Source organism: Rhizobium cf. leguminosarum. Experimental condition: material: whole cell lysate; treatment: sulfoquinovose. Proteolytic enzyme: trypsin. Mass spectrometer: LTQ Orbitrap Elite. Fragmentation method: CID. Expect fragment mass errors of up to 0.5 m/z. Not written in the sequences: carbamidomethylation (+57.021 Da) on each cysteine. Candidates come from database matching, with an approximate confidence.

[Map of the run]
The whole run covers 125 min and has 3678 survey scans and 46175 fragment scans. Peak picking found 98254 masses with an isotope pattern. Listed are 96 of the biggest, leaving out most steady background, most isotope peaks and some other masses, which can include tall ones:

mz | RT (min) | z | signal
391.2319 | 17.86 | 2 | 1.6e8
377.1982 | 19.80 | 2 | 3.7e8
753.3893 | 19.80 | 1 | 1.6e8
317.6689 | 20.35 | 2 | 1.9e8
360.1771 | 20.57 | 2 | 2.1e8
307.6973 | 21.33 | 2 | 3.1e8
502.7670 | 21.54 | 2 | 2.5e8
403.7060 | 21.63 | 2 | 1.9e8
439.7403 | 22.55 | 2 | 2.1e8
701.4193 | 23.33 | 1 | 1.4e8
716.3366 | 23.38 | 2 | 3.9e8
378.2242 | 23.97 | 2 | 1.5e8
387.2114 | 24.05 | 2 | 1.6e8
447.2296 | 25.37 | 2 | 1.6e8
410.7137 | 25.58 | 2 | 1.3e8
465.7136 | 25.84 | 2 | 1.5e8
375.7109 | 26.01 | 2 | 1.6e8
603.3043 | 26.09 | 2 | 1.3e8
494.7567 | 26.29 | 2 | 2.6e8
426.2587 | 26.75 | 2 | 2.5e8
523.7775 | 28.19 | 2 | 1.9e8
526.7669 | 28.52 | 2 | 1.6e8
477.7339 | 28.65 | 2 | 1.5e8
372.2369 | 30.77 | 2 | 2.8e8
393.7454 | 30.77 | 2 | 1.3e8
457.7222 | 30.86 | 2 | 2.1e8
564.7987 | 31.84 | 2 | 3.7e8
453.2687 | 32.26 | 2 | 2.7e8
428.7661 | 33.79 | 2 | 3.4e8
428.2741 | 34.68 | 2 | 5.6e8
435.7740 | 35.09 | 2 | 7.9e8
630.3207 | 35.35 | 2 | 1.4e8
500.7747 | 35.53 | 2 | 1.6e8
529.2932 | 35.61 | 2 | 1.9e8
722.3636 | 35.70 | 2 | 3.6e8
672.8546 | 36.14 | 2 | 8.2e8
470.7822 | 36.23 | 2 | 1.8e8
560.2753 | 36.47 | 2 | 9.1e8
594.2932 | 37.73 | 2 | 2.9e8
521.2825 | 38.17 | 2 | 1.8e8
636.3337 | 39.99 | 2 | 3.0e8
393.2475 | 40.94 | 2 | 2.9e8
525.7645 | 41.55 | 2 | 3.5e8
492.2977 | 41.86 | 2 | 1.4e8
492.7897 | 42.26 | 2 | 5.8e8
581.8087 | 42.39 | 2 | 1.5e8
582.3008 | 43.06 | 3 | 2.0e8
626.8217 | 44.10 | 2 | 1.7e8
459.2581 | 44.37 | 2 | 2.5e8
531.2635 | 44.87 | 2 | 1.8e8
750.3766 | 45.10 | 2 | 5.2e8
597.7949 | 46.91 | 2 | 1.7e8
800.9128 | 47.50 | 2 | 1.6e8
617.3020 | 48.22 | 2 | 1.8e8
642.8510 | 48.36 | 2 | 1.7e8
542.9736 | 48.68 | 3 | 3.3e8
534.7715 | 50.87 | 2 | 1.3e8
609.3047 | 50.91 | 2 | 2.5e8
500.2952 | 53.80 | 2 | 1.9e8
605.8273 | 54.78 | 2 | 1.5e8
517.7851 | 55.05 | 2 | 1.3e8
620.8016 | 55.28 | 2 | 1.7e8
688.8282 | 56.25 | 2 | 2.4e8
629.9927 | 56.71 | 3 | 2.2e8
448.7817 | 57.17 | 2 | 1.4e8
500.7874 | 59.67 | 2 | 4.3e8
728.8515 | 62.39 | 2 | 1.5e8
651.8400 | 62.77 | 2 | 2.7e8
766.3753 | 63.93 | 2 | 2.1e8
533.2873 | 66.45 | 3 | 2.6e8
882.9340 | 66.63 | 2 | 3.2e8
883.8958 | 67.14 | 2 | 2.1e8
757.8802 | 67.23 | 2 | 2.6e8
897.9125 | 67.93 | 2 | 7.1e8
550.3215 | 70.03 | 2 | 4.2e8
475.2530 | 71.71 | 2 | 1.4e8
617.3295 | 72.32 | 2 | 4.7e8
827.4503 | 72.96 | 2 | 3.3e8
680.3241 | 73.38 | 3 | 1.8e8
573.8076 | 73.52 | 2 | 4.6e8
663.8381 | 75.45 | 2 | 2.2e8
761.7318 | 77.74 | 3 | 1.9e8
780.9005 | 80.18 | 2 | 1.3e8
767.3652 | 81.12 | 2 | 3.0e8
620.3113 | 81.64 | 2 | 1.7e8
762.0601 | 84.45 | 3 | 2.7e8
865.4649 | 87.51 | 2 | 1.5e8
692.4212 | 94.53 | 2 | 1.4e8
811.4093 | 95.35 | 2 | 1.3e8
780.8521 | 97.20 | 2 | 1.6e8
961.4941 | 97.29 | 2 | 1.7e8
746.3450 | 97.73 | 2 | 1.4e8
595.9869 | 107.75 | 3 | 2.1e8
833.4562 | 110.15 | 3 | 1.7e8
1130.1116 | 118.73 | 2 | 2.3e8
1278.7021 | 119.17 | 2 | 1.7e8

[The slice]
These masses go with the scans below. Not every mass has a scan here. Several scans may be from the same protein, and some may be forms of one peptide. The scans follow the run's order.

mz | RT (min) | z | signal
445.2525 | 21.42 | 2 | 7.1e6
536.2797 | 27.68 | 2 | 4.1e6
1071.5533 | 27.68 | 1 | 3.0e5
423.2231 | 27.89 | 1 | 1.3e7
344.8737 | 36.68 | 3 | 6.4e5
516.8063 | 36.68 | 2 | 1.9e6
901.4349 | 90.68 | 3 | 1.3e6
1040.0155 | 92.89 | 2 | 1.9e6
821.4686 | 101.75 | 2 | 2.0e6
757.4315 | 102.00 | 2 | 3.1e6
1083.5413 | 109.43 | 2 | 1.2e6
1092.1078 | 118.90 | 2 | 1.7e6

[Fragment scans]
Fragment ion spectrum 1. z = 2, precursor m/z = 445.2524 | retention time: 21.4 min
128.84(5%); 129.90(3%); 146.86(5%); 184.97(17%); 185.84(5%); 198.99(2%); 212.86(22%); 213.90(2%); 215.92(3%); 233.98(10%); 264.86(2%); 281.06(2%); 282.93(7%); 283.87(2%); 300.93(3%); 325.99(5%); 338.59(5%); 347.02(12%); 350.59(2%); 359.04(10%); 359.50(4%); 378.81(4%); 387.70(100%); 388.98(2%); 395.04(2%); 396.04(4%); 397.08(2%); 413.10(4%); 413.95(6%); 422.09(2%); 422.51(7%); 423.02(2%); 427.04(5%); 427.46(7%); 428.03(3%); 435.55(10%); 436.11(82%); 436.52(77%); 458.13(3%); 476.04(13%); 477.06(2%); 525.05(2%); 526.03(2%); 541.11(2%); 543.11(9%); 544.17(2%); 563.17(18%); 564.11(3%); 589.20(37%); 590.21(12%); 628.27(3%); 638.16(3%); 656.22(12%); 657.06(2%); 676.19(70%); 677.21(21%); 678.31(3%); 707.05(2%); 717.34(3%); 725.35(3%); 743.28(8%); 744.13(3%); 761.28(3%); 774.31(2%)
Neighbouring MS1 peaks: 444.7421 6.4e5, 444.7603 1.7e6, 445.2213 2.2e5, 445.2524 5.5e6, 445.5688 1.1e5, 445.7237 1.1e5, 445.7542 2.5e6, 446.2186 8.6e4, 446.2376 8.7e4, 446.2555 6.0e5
Annotation: y1 +K 146.86, y3 +VT 347.02, y4 +E 476.04, y5 +I 589.20, y7 +TA 761.28, b3 +QTA 300.93, b5 +IE 543.11, b7 +VT 743.28, y4-H2O 458.13, b2-NH3 212.86, b3-H2O 282.93, b4-H2O 396.04, b5-H2O 525.05, precursor-H2O^2+ 436.11, y4 13C 477.06, b5 13C 544.17, y5 13C 590.21, b7 13C 744.13
Proposed peptide: QTAIEVTK, 60% or anything else, 40%

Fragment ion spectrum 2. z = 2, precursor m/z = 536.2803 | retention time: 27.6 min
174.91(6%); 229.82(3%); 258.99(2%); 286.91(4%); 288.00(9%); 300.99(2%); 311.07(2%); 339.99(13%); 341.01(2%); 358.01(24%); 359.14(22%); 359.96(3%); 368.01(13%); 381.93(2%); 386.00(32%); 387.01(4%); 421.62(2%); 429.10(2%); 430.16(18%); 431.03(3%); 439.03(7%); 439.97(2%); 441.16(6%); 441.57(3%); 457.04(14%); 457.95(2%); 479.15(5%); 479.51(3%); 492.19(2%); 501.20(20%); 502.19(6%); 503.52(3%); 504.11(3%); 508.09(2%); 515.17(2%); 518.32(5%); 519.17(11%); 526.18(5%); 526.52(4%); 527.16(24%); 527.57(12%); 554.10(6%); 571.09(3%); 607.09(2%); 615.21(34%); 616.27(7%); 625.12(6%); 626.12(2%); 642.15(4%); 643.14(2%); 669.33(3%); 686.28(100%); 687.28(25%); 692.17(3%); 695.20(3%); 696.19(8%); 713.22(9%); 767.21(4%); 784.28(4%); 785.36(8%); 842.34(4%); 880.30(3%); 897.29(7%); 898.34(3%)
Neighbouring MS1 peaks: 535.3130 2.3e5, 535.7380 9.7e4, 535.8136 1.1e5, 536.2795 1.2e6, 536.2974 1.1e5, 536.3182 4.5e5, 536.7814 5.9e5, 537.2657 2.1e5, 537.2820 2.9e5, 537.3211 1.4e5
Annotation: y1 +R 174.91, y2 +L 288.00, y3 +A 359.14, y4 +A 430.16, y5 +A 501.20, y6 +N 615.21, y7 +A 686.28, y8 +V 785.36, y9 +G 842.34, y10^2+ +D 479.15, b4 286.91, b5 +V 386.00, b6 +A 457.04, b7 +N 571.09, b8 +A 642.15, b9 +A 713.22, b10 +A 784.28, b11 +L 897.29, y7-NH3 669.33, b5-H2O 368.01, b6-H2O 439.03, b7-NH3 554.10, b8-NH3 625.12, b9-H2O 695.20, b9-NH3 696.19, b10-NH3 767.21, b11-NH3 880.30, a4 258.99, a5 358.01, a6 429.10, precursor-H2O^2+ 527.16, y3 13C 359.96, b5 13C 387.01, y4 13C 431.03, b6-H2O 13C 439.97, b6 13C 457.95, y5 13C 502.19, y6 13C 616.27, b8-NH3 13C 626.12, b8 13C 643.14, y7 13C 687.28, b11 13C 898.34
Proposed peptide: GGDGVANAAALR, 99%

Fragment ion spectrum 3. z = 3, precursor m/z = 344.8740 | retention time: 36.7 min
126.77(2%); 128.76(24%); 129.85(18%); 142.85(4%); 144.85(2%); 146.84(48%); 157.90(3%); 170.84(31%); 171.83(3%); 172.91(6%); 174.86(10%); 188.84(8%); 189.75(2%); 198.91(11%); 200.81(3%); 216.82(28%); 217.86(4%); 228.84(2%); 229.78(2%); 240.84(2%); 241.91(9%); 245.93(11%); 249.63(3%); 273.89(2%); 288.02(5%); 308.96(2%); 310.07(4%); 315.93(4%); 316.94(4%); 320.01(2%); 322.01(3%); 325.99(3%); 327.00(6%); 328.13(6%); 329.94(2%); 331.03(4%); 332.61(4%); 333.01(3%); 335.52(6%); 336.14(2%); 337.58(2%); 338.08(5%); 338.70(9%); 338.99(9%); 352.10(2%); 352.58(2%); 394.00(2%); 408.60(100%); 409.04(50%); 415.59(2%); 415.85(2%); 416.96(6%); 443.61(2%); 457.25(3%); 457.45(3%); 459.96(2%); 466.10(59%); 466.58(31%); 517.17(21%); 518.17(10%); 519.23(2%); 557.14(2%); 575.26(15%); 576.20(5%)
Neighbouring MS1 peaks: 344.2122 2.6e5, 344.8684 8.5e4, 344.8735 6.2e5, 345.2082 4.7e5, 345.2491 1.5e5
Annotation: y1 +K 146.84, y3 +LA 331.03, y5 +PF 575.26, y7^2+ +LK 409.04, y8^2+ +D 466.10, b2 +TD 216.82, y1-H2O 128.76, b2-H2O 198.91, a2 188.84, precursor-H2O^3+ 338.70, y5 13C 576.20
Proposed peptide: TDLKPFLAK, 98%

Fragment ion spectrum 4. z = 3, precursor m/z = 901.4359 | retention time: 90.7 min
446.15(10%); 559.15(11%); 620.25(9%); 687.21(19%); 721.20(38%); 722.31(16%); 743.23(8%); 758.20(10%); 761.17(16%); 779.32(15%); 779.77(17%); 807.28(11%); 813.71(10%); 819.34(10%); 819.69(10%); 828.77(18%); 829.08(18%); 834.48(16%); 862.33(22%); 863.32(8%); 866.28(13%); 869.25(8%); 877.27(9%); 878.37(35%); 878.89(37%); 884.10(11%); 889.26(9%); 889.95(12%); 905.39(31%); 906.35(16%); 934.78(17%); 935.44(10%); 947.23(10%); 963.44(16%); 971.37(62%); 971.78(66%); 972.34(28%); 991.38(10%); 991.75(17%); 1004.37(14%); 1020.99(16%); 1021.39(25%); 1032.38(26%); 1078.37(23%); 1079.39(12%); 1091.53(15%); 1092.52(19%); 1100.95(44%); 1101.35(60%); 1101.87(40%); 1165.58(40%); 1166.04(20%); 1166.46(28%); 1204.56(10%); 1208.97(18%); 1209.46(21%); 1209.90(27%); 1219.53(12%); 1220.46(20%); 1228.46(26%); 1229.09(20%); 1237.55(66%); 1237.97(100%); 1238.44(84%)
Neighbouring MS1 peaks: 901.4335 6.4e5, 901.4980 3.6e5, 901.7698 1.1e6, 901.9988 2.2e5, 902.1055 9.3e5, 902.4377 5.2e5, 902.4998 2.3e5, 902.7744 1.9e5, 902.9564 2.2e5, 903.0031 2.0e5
Annotation: y6 620.25, y7 +T 721.20, y8 +I 834.48, y9 +E 963.44, y10 +D 1078.37, y15^2+ 779.77, y16^2+ +V 829.08, y17^2+ +V 878.89, y18^2+ +W 971.78, y19^2+ +V 1021.39, y20^2+ +C 1101.35, y21^2+ +E 1165.58, y22^2+ +S 1209.46, y23^2+ +G 1237.97, b7 761.17, b8 +W 947.23, b18^2+ 991.75, b7-H2O 743.23, y7 13C 722.31, y10 13C 1079.39
Proposed peptide: DLGSECVWVVHGDGLDEITTTGITK, 99%

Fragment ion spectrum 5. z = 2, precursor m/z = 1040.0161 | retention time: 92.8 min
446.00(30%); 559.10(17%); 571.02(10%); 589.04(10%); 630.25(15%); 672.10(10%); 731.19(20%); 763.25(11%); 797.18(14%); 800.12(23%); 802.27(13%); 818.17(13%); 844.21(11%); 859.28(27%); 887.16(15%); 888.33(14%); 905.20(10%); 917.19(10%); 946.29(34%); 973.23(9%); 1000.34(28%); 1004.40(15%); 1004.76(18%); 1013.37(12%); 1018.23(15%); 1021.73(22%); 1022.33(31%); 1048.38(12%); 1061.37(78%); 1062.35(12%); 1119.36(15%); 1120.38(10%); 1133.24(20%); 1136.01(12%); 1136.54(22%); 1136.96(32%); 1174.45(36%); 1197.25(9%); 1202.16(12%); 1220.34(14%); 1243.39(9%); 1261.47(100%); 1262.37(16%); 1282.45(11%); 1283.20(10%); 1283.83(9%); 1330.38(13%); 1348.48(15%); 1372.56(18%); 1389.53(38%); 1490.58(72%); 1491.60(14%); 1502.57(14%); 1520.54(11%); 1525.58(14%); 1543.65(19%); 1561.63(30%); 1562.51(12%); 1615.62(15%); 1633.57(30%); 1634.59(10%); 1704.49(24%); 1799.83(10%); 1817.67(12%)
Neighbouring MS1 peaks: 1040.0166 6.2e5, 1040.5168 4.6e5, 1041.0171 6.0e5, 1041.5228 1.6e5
Annotation: y4 446.00, y5 +L 559.10, y6 +A 630.25, y7 +T 731.19, y8 +A 802.27, y9 +G 859.28, y10 +S 946.29, y11 +D 1061.37, y12 +L 1174.45, y13 +S 1261.47, y14 +Q 1389.53, y15 +T 1490.58, y16 +A 1561.63, b6 589.04, b8 +TQ 818.17, b9 +S 905.20, b10 +L 1018.23, b11 +D 1133.24, b12 +S 1220.34, b14 +GA 1348.48, b16 +TA 1520.54, b17 +L 1633.57, b18 +A 1704.49, b19 +L 1817.67, y16-H2O 1543.65, b6-H2O 571.02, b7-H2O 672.10, b8-H2O 800.12, b9-H2O 887.16, b10-H2O 1000.34, b14-H2O 1330.38, b16-H2O 1502.57, b17-H2O 1615.62, y11 13C 1062.35, y13 13C 1262.37, y15 13C 1491.60, y16 13C 1562.51, b17 13C 1634.59
Proposed peptide: DGMTLATQSLDSGATALALDK, 99%

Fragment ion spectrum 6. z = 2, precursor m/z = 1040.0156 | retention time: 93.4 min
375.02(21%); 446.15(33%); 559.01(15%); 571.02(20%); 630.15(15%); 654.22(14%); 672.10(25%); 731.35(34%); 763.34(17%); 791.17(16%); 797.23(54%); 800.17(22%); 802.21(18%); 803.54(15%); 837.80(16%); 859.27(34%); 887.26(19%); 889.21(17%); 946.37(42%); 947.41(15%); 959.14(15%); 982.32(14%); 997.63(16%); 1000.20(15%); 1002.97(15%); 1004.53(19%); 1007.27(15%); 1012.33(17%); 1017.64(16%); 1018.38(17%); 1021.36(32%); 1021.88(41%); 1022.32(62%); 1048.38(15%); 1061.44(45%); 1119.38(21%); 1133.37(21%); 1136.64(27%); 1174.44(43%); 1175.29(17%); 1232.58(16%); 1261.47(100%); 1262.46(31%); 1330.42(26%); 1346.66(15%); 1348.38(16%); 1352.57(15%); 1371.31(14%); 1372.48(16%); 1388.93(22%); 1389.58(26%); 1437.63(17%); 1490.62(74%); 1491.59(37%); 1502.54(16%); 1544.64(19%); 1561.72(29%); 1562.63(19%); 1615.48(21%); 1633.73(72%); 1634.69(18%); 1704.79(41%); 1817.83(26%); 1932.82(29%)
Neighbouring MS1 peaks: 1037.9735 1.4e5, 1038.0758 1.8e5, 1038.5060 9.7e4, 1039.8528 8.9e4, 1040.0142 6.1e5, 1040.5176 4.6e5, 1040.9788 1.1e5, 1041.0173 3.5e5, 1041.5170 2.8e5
Same precursor as scan 5. The peaks in common include that scan's y9, y10, y11, y12, y13, y14, y15 and y16.
Annotation: y3 +LDK 375.02, y4 +A 446.15, y6 +AL 630.15, y7 +T 731.35, y9 +GA 859.27, y10 +S 946.37, y11 +D 1061.44, y12 +L 1174.44, y13 +S 1261.47, y14 +Q 1389.58, y15 +T 1490.62, y16 +A 1561.72, y17^2+ +L 837.80, y20^2+ +GMT 982.32, b10 1018.38, b11 +D 1133.37, b14 +SGA 1348.38, b17 +TAL 1633.73, b18 +A 1704.79, b19 +L 1817.83, b20 +D 1932.82, y16-NH3 1544.64, b6-H2O 571.02, b7-H2O 672.10, b8-H2O 800.17, b9-H2O 887.26, b14-H2O 1330.42, b16-H2O 1502.54, y10 13C 947.41, y12 13C 1175.29, y13 13C 1262.46, y15 13C 1491.59, y16 13C 1562.63, b17 13C 1634.69
Proposed peptide: DGMTLATQSLDSGATALALDK, 99%

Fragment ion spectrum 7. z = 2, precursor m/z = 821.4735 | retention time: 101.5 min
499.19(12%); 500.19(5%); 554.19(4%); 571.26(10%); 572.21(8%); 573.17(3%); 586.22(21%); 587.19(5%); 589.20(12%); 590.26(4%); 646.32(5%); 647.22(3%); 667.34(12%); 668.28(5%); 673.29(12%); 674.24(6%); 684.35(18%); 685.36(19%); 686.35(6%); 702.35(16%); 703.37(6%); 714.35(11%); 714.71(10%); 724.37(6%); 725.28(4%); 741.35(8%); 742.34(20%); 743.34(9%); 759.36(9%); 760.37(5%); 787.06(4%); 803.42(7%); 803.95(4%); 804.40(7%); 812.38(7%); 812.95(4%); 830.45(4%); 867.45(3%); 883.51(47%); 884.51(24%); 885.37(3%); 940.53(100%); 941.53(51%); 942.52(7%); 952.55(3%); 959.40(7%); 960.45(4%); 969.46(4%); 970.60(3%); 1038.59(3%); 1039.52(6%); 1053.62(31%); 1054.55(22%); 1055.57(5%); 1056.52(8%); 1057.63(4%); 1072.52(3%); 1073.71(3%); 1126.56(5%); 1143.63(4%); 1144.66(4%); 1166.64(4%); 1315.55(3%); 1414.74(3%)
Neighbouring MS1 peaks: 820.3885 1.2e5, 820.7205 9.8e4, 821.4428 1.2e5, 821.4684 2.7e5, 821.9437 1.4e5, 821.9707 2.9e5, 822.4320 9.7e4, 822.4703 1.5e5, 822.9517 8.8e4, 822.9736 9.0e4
Annotation: y5 499.19, y6 +S 586.22, y7 +S 673.29, y9 +PL 883.51, y10 +G 940.53, y11 +L 1053.62, y12 +L 1166.64, y14^2+ +FN 714.35, b5 589.20, b6 +L 702.35, b7 +G 759.36, b9 +PL 969.46, b10 +S 1056.52, b11 +S 1143.63, b5-H2O 571.26, b6-H2O 684.35, b6-NH3 685.36, b7-H2O 741.35, b7-NH3 742.34, b9-NH3 952.55, b10-H2O 1038.59, b10-NH3 1039.52, b11-NH3 1126.56, precursor-H2O^2+ 812.38, y5 13C 500.19, y6 13C 587.19, b5 13C 590.26, y7 13C 674.24, b6-NH3 13C 686.35, b6 13C 703.37, b7-NH3 13C 743.34, b7 13C 760.37, y9 13C 884.51, y10 13C 941.53, y11 13C 1054.55, b10 13C 1057.63, b11 13C 1144.66
Proposed peptide: TIFNLLGPLSSPAGVR, 90%

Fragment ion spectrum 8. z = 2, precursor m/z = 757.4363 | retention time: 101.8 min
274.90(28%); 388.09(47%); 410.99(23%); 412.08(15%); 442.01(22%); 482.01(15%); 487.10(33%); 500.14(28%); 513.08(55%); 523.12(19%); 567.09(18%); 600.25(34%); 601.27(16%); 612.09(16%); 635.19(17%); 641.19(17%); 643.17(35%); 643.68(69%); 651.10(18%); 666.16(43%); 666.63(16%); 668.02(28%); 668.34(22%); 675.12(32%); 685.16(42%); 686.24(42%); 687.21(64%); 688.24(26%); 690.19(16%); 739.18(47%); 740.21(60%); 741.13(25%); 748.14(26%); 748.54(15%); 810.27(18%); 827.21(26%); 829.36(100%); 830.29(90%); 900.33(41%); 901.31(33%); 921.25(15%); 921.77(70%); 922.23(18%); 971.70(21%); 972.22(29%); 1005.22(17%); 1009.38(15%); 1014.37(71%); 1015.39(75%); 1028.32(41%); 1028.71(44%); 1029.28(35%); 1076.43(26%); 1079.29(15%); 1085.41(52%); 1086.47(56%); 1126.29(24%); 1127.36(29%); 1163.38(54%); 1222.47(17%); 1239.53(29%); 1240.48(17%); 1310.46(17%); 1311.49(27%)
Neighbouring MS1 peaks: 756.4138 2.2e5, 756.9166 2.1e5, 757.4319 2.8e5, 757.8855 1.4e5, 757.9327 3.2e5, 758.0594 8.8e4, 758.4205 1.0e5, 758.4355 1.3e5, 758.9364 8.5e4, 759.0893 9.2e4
Annotation: y3 +AGK 274.90, y4 +I 388.09, y5 +V 487.10, y6 +L 600.25, y7 +S 687.21, y9 +AA 829.36, y10 +A 900.33, y11 +N 1014.37, y12 +A 1085.41, y14^2+ +SL 643.68, b5 500.14, b7 +NA 685.16, b9 +AA 827.21, b12 +SLV 1126.29, b13 +I 1239.53, b14 +A 1310.46, b4-H2O 410.99, b5-H2O 482.01, b8-NH3 739.18, b9-NH3 810.27, b11-H2O 1009.38, b13-NH3 1222.47, precursor-H2O^2+ 748.14, y6 13C 601.27, y7 13C 688.24, b13 13C 1240.48
Proposed peptide: DISLANAAASLVIAGK, 90%

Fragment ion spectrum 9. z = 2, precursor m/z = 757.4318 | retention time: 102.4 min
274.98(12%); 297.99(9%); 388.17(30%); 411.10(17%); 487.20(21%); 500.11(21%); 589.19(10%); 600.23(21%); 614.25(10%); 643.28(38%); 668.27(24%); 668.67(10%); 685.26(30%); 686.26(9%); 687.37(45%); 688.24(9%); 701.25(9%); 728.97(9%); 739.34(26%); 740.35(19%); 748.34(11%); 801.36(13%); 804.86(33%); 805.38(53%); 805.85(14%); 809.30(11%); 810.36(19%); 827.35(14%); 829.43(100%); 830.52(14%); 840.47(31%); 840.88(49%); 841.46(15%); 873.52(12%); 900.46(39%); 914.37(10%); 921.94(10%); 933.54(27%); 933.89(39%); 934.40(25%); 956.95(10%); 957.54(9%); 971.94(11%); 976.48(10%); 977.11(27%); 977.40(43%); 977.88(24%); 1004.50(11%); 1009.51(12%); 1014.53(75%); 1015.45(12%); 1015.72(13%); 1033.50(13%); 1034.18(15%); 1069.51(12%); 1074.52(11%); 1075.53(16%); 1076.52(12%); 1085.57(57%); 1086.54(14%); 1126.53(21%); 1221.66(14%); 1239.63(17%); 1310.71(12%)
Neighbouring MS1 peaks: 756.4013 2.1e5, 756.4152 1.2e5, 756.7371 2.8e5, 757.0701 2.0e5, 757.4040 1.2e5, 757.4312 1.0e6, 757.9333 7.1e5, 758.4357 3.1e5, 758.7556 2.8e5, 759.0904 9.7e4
The same precursor as scan 8. Shared peaks include scan 8's y4, y5, y7, y9, y10, y11, y12 and y14^2+.
Annotation: y3 +AGK 274.98, y4 +I 388.17, y5 +V 487.20, y7 +SL 687.37, y9 +AA 829.43, y10 +A 900.46, y11 +N 1014.53, y12 +A 1085.57, y14^2+ +SL 643.28, b5 500.11, b6 +N 614.25, b7 +A 685.26, b9 +AA 827.35, b10 +S 914.37, b12 +LV 1126.53, b13 +I 1239.63, b14 +A 1310.71, b3-H2O 297.99, b4-H2O 411.10, b7-NH3 668.27, b8-NH3 739.34, b9-H2O 809.30, b9-NH3 810.36, b11-H2O 1009.51, b13-H2O 1221.66, y6 or y13^2+ 600.23, precursor-H2O^2+ 748.34, b7 13C 686.26, y7 13C 688.24, y9 13C 830.52, y11 13C 1015.45, y12 13C 1086.54
Proposed peptide: DISLANAAASLVIAGK, 99%

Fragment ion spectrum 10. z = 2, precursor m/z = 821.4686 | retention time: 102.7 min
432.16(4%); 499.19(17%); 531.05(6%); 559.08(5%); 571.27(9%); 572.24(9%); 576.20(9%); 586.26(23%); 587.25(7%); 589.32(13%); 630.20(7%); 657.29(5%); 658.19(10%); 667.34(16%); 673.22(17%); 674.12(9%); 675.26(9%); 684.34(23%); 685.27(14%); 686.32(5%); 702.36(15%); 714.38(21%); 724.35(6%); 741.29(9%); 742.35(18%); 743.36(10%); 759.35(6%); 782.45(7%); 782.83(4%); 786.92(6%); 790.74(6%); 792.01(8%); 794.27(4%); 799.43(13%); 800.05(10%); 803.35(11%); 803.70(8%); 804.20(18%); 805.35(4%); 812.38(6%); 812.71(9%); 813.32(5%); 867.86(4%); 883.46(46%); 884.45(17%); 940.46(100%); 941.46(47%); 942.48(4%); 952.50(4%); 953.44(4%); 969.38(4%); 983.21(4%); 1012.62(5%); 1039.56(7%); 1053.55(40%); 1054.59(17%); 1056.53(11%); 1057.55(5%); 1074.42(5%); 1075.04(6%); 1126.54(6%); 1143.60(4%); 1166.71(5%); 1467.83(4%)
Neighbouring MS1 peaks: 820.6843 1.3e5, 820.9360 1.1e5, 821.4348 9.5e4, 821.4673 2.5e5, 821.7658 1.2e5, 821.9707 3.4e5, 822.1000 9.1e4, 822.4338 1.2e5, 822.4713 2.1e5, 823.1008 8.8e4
The same precursor as scan 7. Shared peaks include scan 7's y5, y6, y7, y9, y10, y11, y12 and y14^2+.
Annotation: y5 499.19, y6 +S 586.26, y7 +S 673.22, y9 +PL 883.46, y10 +G 940.46, y11 +L 1053.55, y12 +L 1166.71, y14^2+ +FN 714.38, b5 589.32, b6 +L 702.36, b7 +G 759.35, b9 +PL 969.38, b10 +S 1056.53, b11 +S 1143.60, b15 1467.83, b5-H2O 571.27, b6-H2O 684.34, b7-H2O 741.29, b7-NH3 742.35, b9-NH3 952.50, b10-NH3 1039.56, b11-NH3 1126.54, precursor-H2O^2+ 812.71, y6 13C 587.25, y7 13C 674.12, b7-NH3 13C 743.36, y9 13C 884.45, y10 13C 941.46, y11 13C 1054.59, b10 13C 1057.55
Proposed peptide: TIFNLLGPLSSPAGVR, 99%

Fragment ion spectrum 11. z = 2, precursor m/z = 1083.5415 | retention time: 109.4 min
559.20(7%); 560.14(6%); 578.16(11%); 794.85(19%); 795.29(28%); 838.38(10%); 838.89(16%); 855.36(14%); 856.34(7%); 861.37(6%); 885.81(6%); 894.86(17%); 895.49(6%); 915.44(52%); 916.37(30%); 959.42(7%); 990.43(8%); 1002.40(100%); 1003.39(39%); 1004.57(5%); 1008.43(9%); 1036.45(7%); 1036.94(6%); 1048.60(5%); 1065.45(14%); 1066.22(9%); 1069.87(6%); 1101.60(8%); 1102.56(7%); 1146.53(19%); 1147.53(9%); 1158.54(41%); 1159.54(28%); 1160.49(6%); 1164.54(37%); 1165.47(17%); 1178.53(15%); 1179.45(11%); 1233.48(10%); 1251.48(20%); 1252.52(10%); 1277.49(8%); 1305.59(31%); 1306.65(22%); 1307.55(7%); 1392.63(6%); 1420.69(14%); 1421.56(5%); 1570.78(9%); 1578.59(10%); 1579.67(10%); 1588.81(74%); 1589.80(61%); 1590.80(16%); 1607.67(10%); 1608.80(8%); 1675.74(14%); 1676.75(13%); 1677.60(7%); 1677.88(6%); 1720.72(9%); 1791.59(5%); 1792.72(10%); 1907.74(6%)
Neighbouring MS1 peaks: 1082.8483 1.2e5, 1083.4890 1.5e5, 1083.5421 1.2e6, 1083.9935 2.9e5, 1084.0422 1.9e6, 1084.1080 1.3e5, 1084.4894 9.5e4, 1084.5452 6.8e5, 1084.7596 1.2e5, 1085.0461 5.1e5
Annotation: y5 559.20, y8 +PCV 915.44, y9 +S 1002.40, y10 +V 1101.60, y11 +G 1158.54, y12 +F 1305.59, y13 +D 1420.69, y15 +PA 1588.81, y15^2+ 794.85, y16 +S 1675.74, y16^2+ 838.89, y17^2+ +L 894.86, y18^2+ +E 959.42, b5 578.16, b8 +PAD 861.37, b9 +F 1008.43, b10 +G 1065.45, b11 +V 1164.54, b12 +S 1251.48, b15 +PCV 1607.67, b16 +L 1720.72, y15-H2O 1570.78, y17-H2O^2+ 885.81, b9-H2O 990.43, b11-H2O 1146.53, b12-H2O 1233.48, y8 13C 916.37, y9 13C 1003.39, y10 13C 1102.56, b11-H2O 13C 1147.53, y11 13C 1159.54, b11 13C 1165.47, b12 13C 1252.52, y12 13C 1306.65, y13 13C 1421.56, y15 13C 1589.80, b15 13C 1608.80, y16 13C 1676.75
Proposed peptide: TFELSPADFGVSPCVLADIK, 99%

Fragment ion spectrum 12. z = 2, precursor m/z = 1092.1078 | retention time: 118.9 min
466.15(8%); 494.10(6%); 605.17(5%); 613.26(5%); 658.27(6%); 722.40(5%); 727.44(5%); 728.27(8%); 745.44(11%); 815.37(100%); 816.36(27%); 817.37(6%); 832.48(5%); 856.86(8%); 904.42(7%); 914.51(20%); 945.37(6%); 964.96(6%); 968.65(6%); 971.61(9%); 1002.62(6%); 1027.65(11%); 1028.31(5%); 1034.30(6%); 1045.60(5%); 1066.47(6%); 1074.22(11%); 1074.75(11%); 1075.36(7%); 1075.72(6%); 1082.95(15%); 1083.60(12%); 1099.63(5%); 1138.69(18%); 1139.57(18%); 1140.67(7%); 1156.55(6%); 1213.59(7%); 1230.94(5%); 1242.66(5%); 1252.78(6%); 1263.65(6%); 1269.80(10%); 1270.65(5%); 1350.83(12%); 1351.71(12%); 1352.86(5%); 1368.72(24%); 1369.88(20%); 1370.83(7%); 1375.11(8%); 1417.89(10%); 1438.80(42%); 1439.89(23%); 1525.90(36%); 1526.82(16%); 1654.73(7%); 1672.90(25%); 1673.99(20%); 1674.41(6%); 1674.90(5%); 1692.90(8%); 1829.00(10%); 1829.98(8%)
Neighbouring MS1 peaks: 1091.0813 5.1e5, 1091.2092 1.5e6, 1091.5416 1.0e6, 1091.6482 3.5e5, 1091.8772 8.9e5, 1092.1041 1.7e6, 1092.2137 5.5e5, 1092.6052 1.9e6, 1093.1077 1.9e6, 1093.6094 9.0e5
Annotation: y7 815.37, y8 +V 914.51, y9 +L 1027.65, y10 +W 1213.59, y12 +PQ 1438.80, y13 +S 1525.90, y14 +F 1672.90, y16 +GV 1829.00, y17^2+ +L 971.61, y18^2+ +L 1028.31, b6 658.27, b7 +S 745.44, b10 +PQW 1156.55, b11 +L 1269.80, b12 +V 1368.72, b7-H2O 727.44, b7-NH3 728.27, b10-H2O 1138.69, b10-NH3 1139.57, b11-NH3 1252.78, b12-H2O 1350.83, b12-NH3 1351.71, precursor-H2O^2+ 1082.95, y7 13C 816.36, b10-NH3 13C 1140.67, b11 13C 1270.65, b12-NH3 13C 1352.86, b12 13C 1369.88, y12 13C 1439.89, y13 13C 1526.82, y14 13C 1673.99, y16 13C 1829.98
Proposed peptide: QLLGVFSPQWLVPLAEVMR, 99%

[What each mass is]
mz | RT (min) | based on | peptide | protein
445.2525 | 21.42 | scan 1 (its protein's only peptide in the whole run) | QTAIEVTK (uncertain) | ERF family protein (A0A7Y2RBK9), if the peptide is right (rests on one peptide)
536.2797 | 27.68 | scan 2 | GGDGVANAAALR | trpD
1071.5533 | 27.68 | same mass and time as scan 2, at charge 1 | GGDGVANAAALR | trpD
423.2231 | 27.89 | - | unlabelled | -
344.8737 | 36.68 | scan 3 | TDLKPFLAK | trpD
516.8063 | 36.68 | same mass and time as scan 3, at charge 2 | TDLKPFLAK | trpD
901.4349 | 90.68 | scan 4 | DLGSECVWVVHGDGLDEITTTGITK | trpD
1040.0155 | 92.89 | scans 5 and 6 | DGMTLATQSLDSGATALALDK | a variant or close relative of trpD
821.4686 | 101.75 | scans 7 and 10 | TIFNLLGPLSSPAGVR | trpD
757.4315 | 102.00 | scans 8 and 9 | DISLANAAASLVIAGK | trpD
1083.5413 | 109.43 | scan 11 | TFELSPADFGVSPCVLADIK | a variant or close relative of trpD
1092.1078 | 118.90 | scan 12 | QLLGVFSPQWLVPLAEVMR | trpD

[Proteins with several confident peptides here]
- Scans 2, 3, 4, 5, 6, 7, 8, 9, 10, 11 and 12: 8 peptides of Anthranilate phosphoribosyltransferase (trpD, B5ZPY6, Rhizobium leguminosarum) or of its close relatives.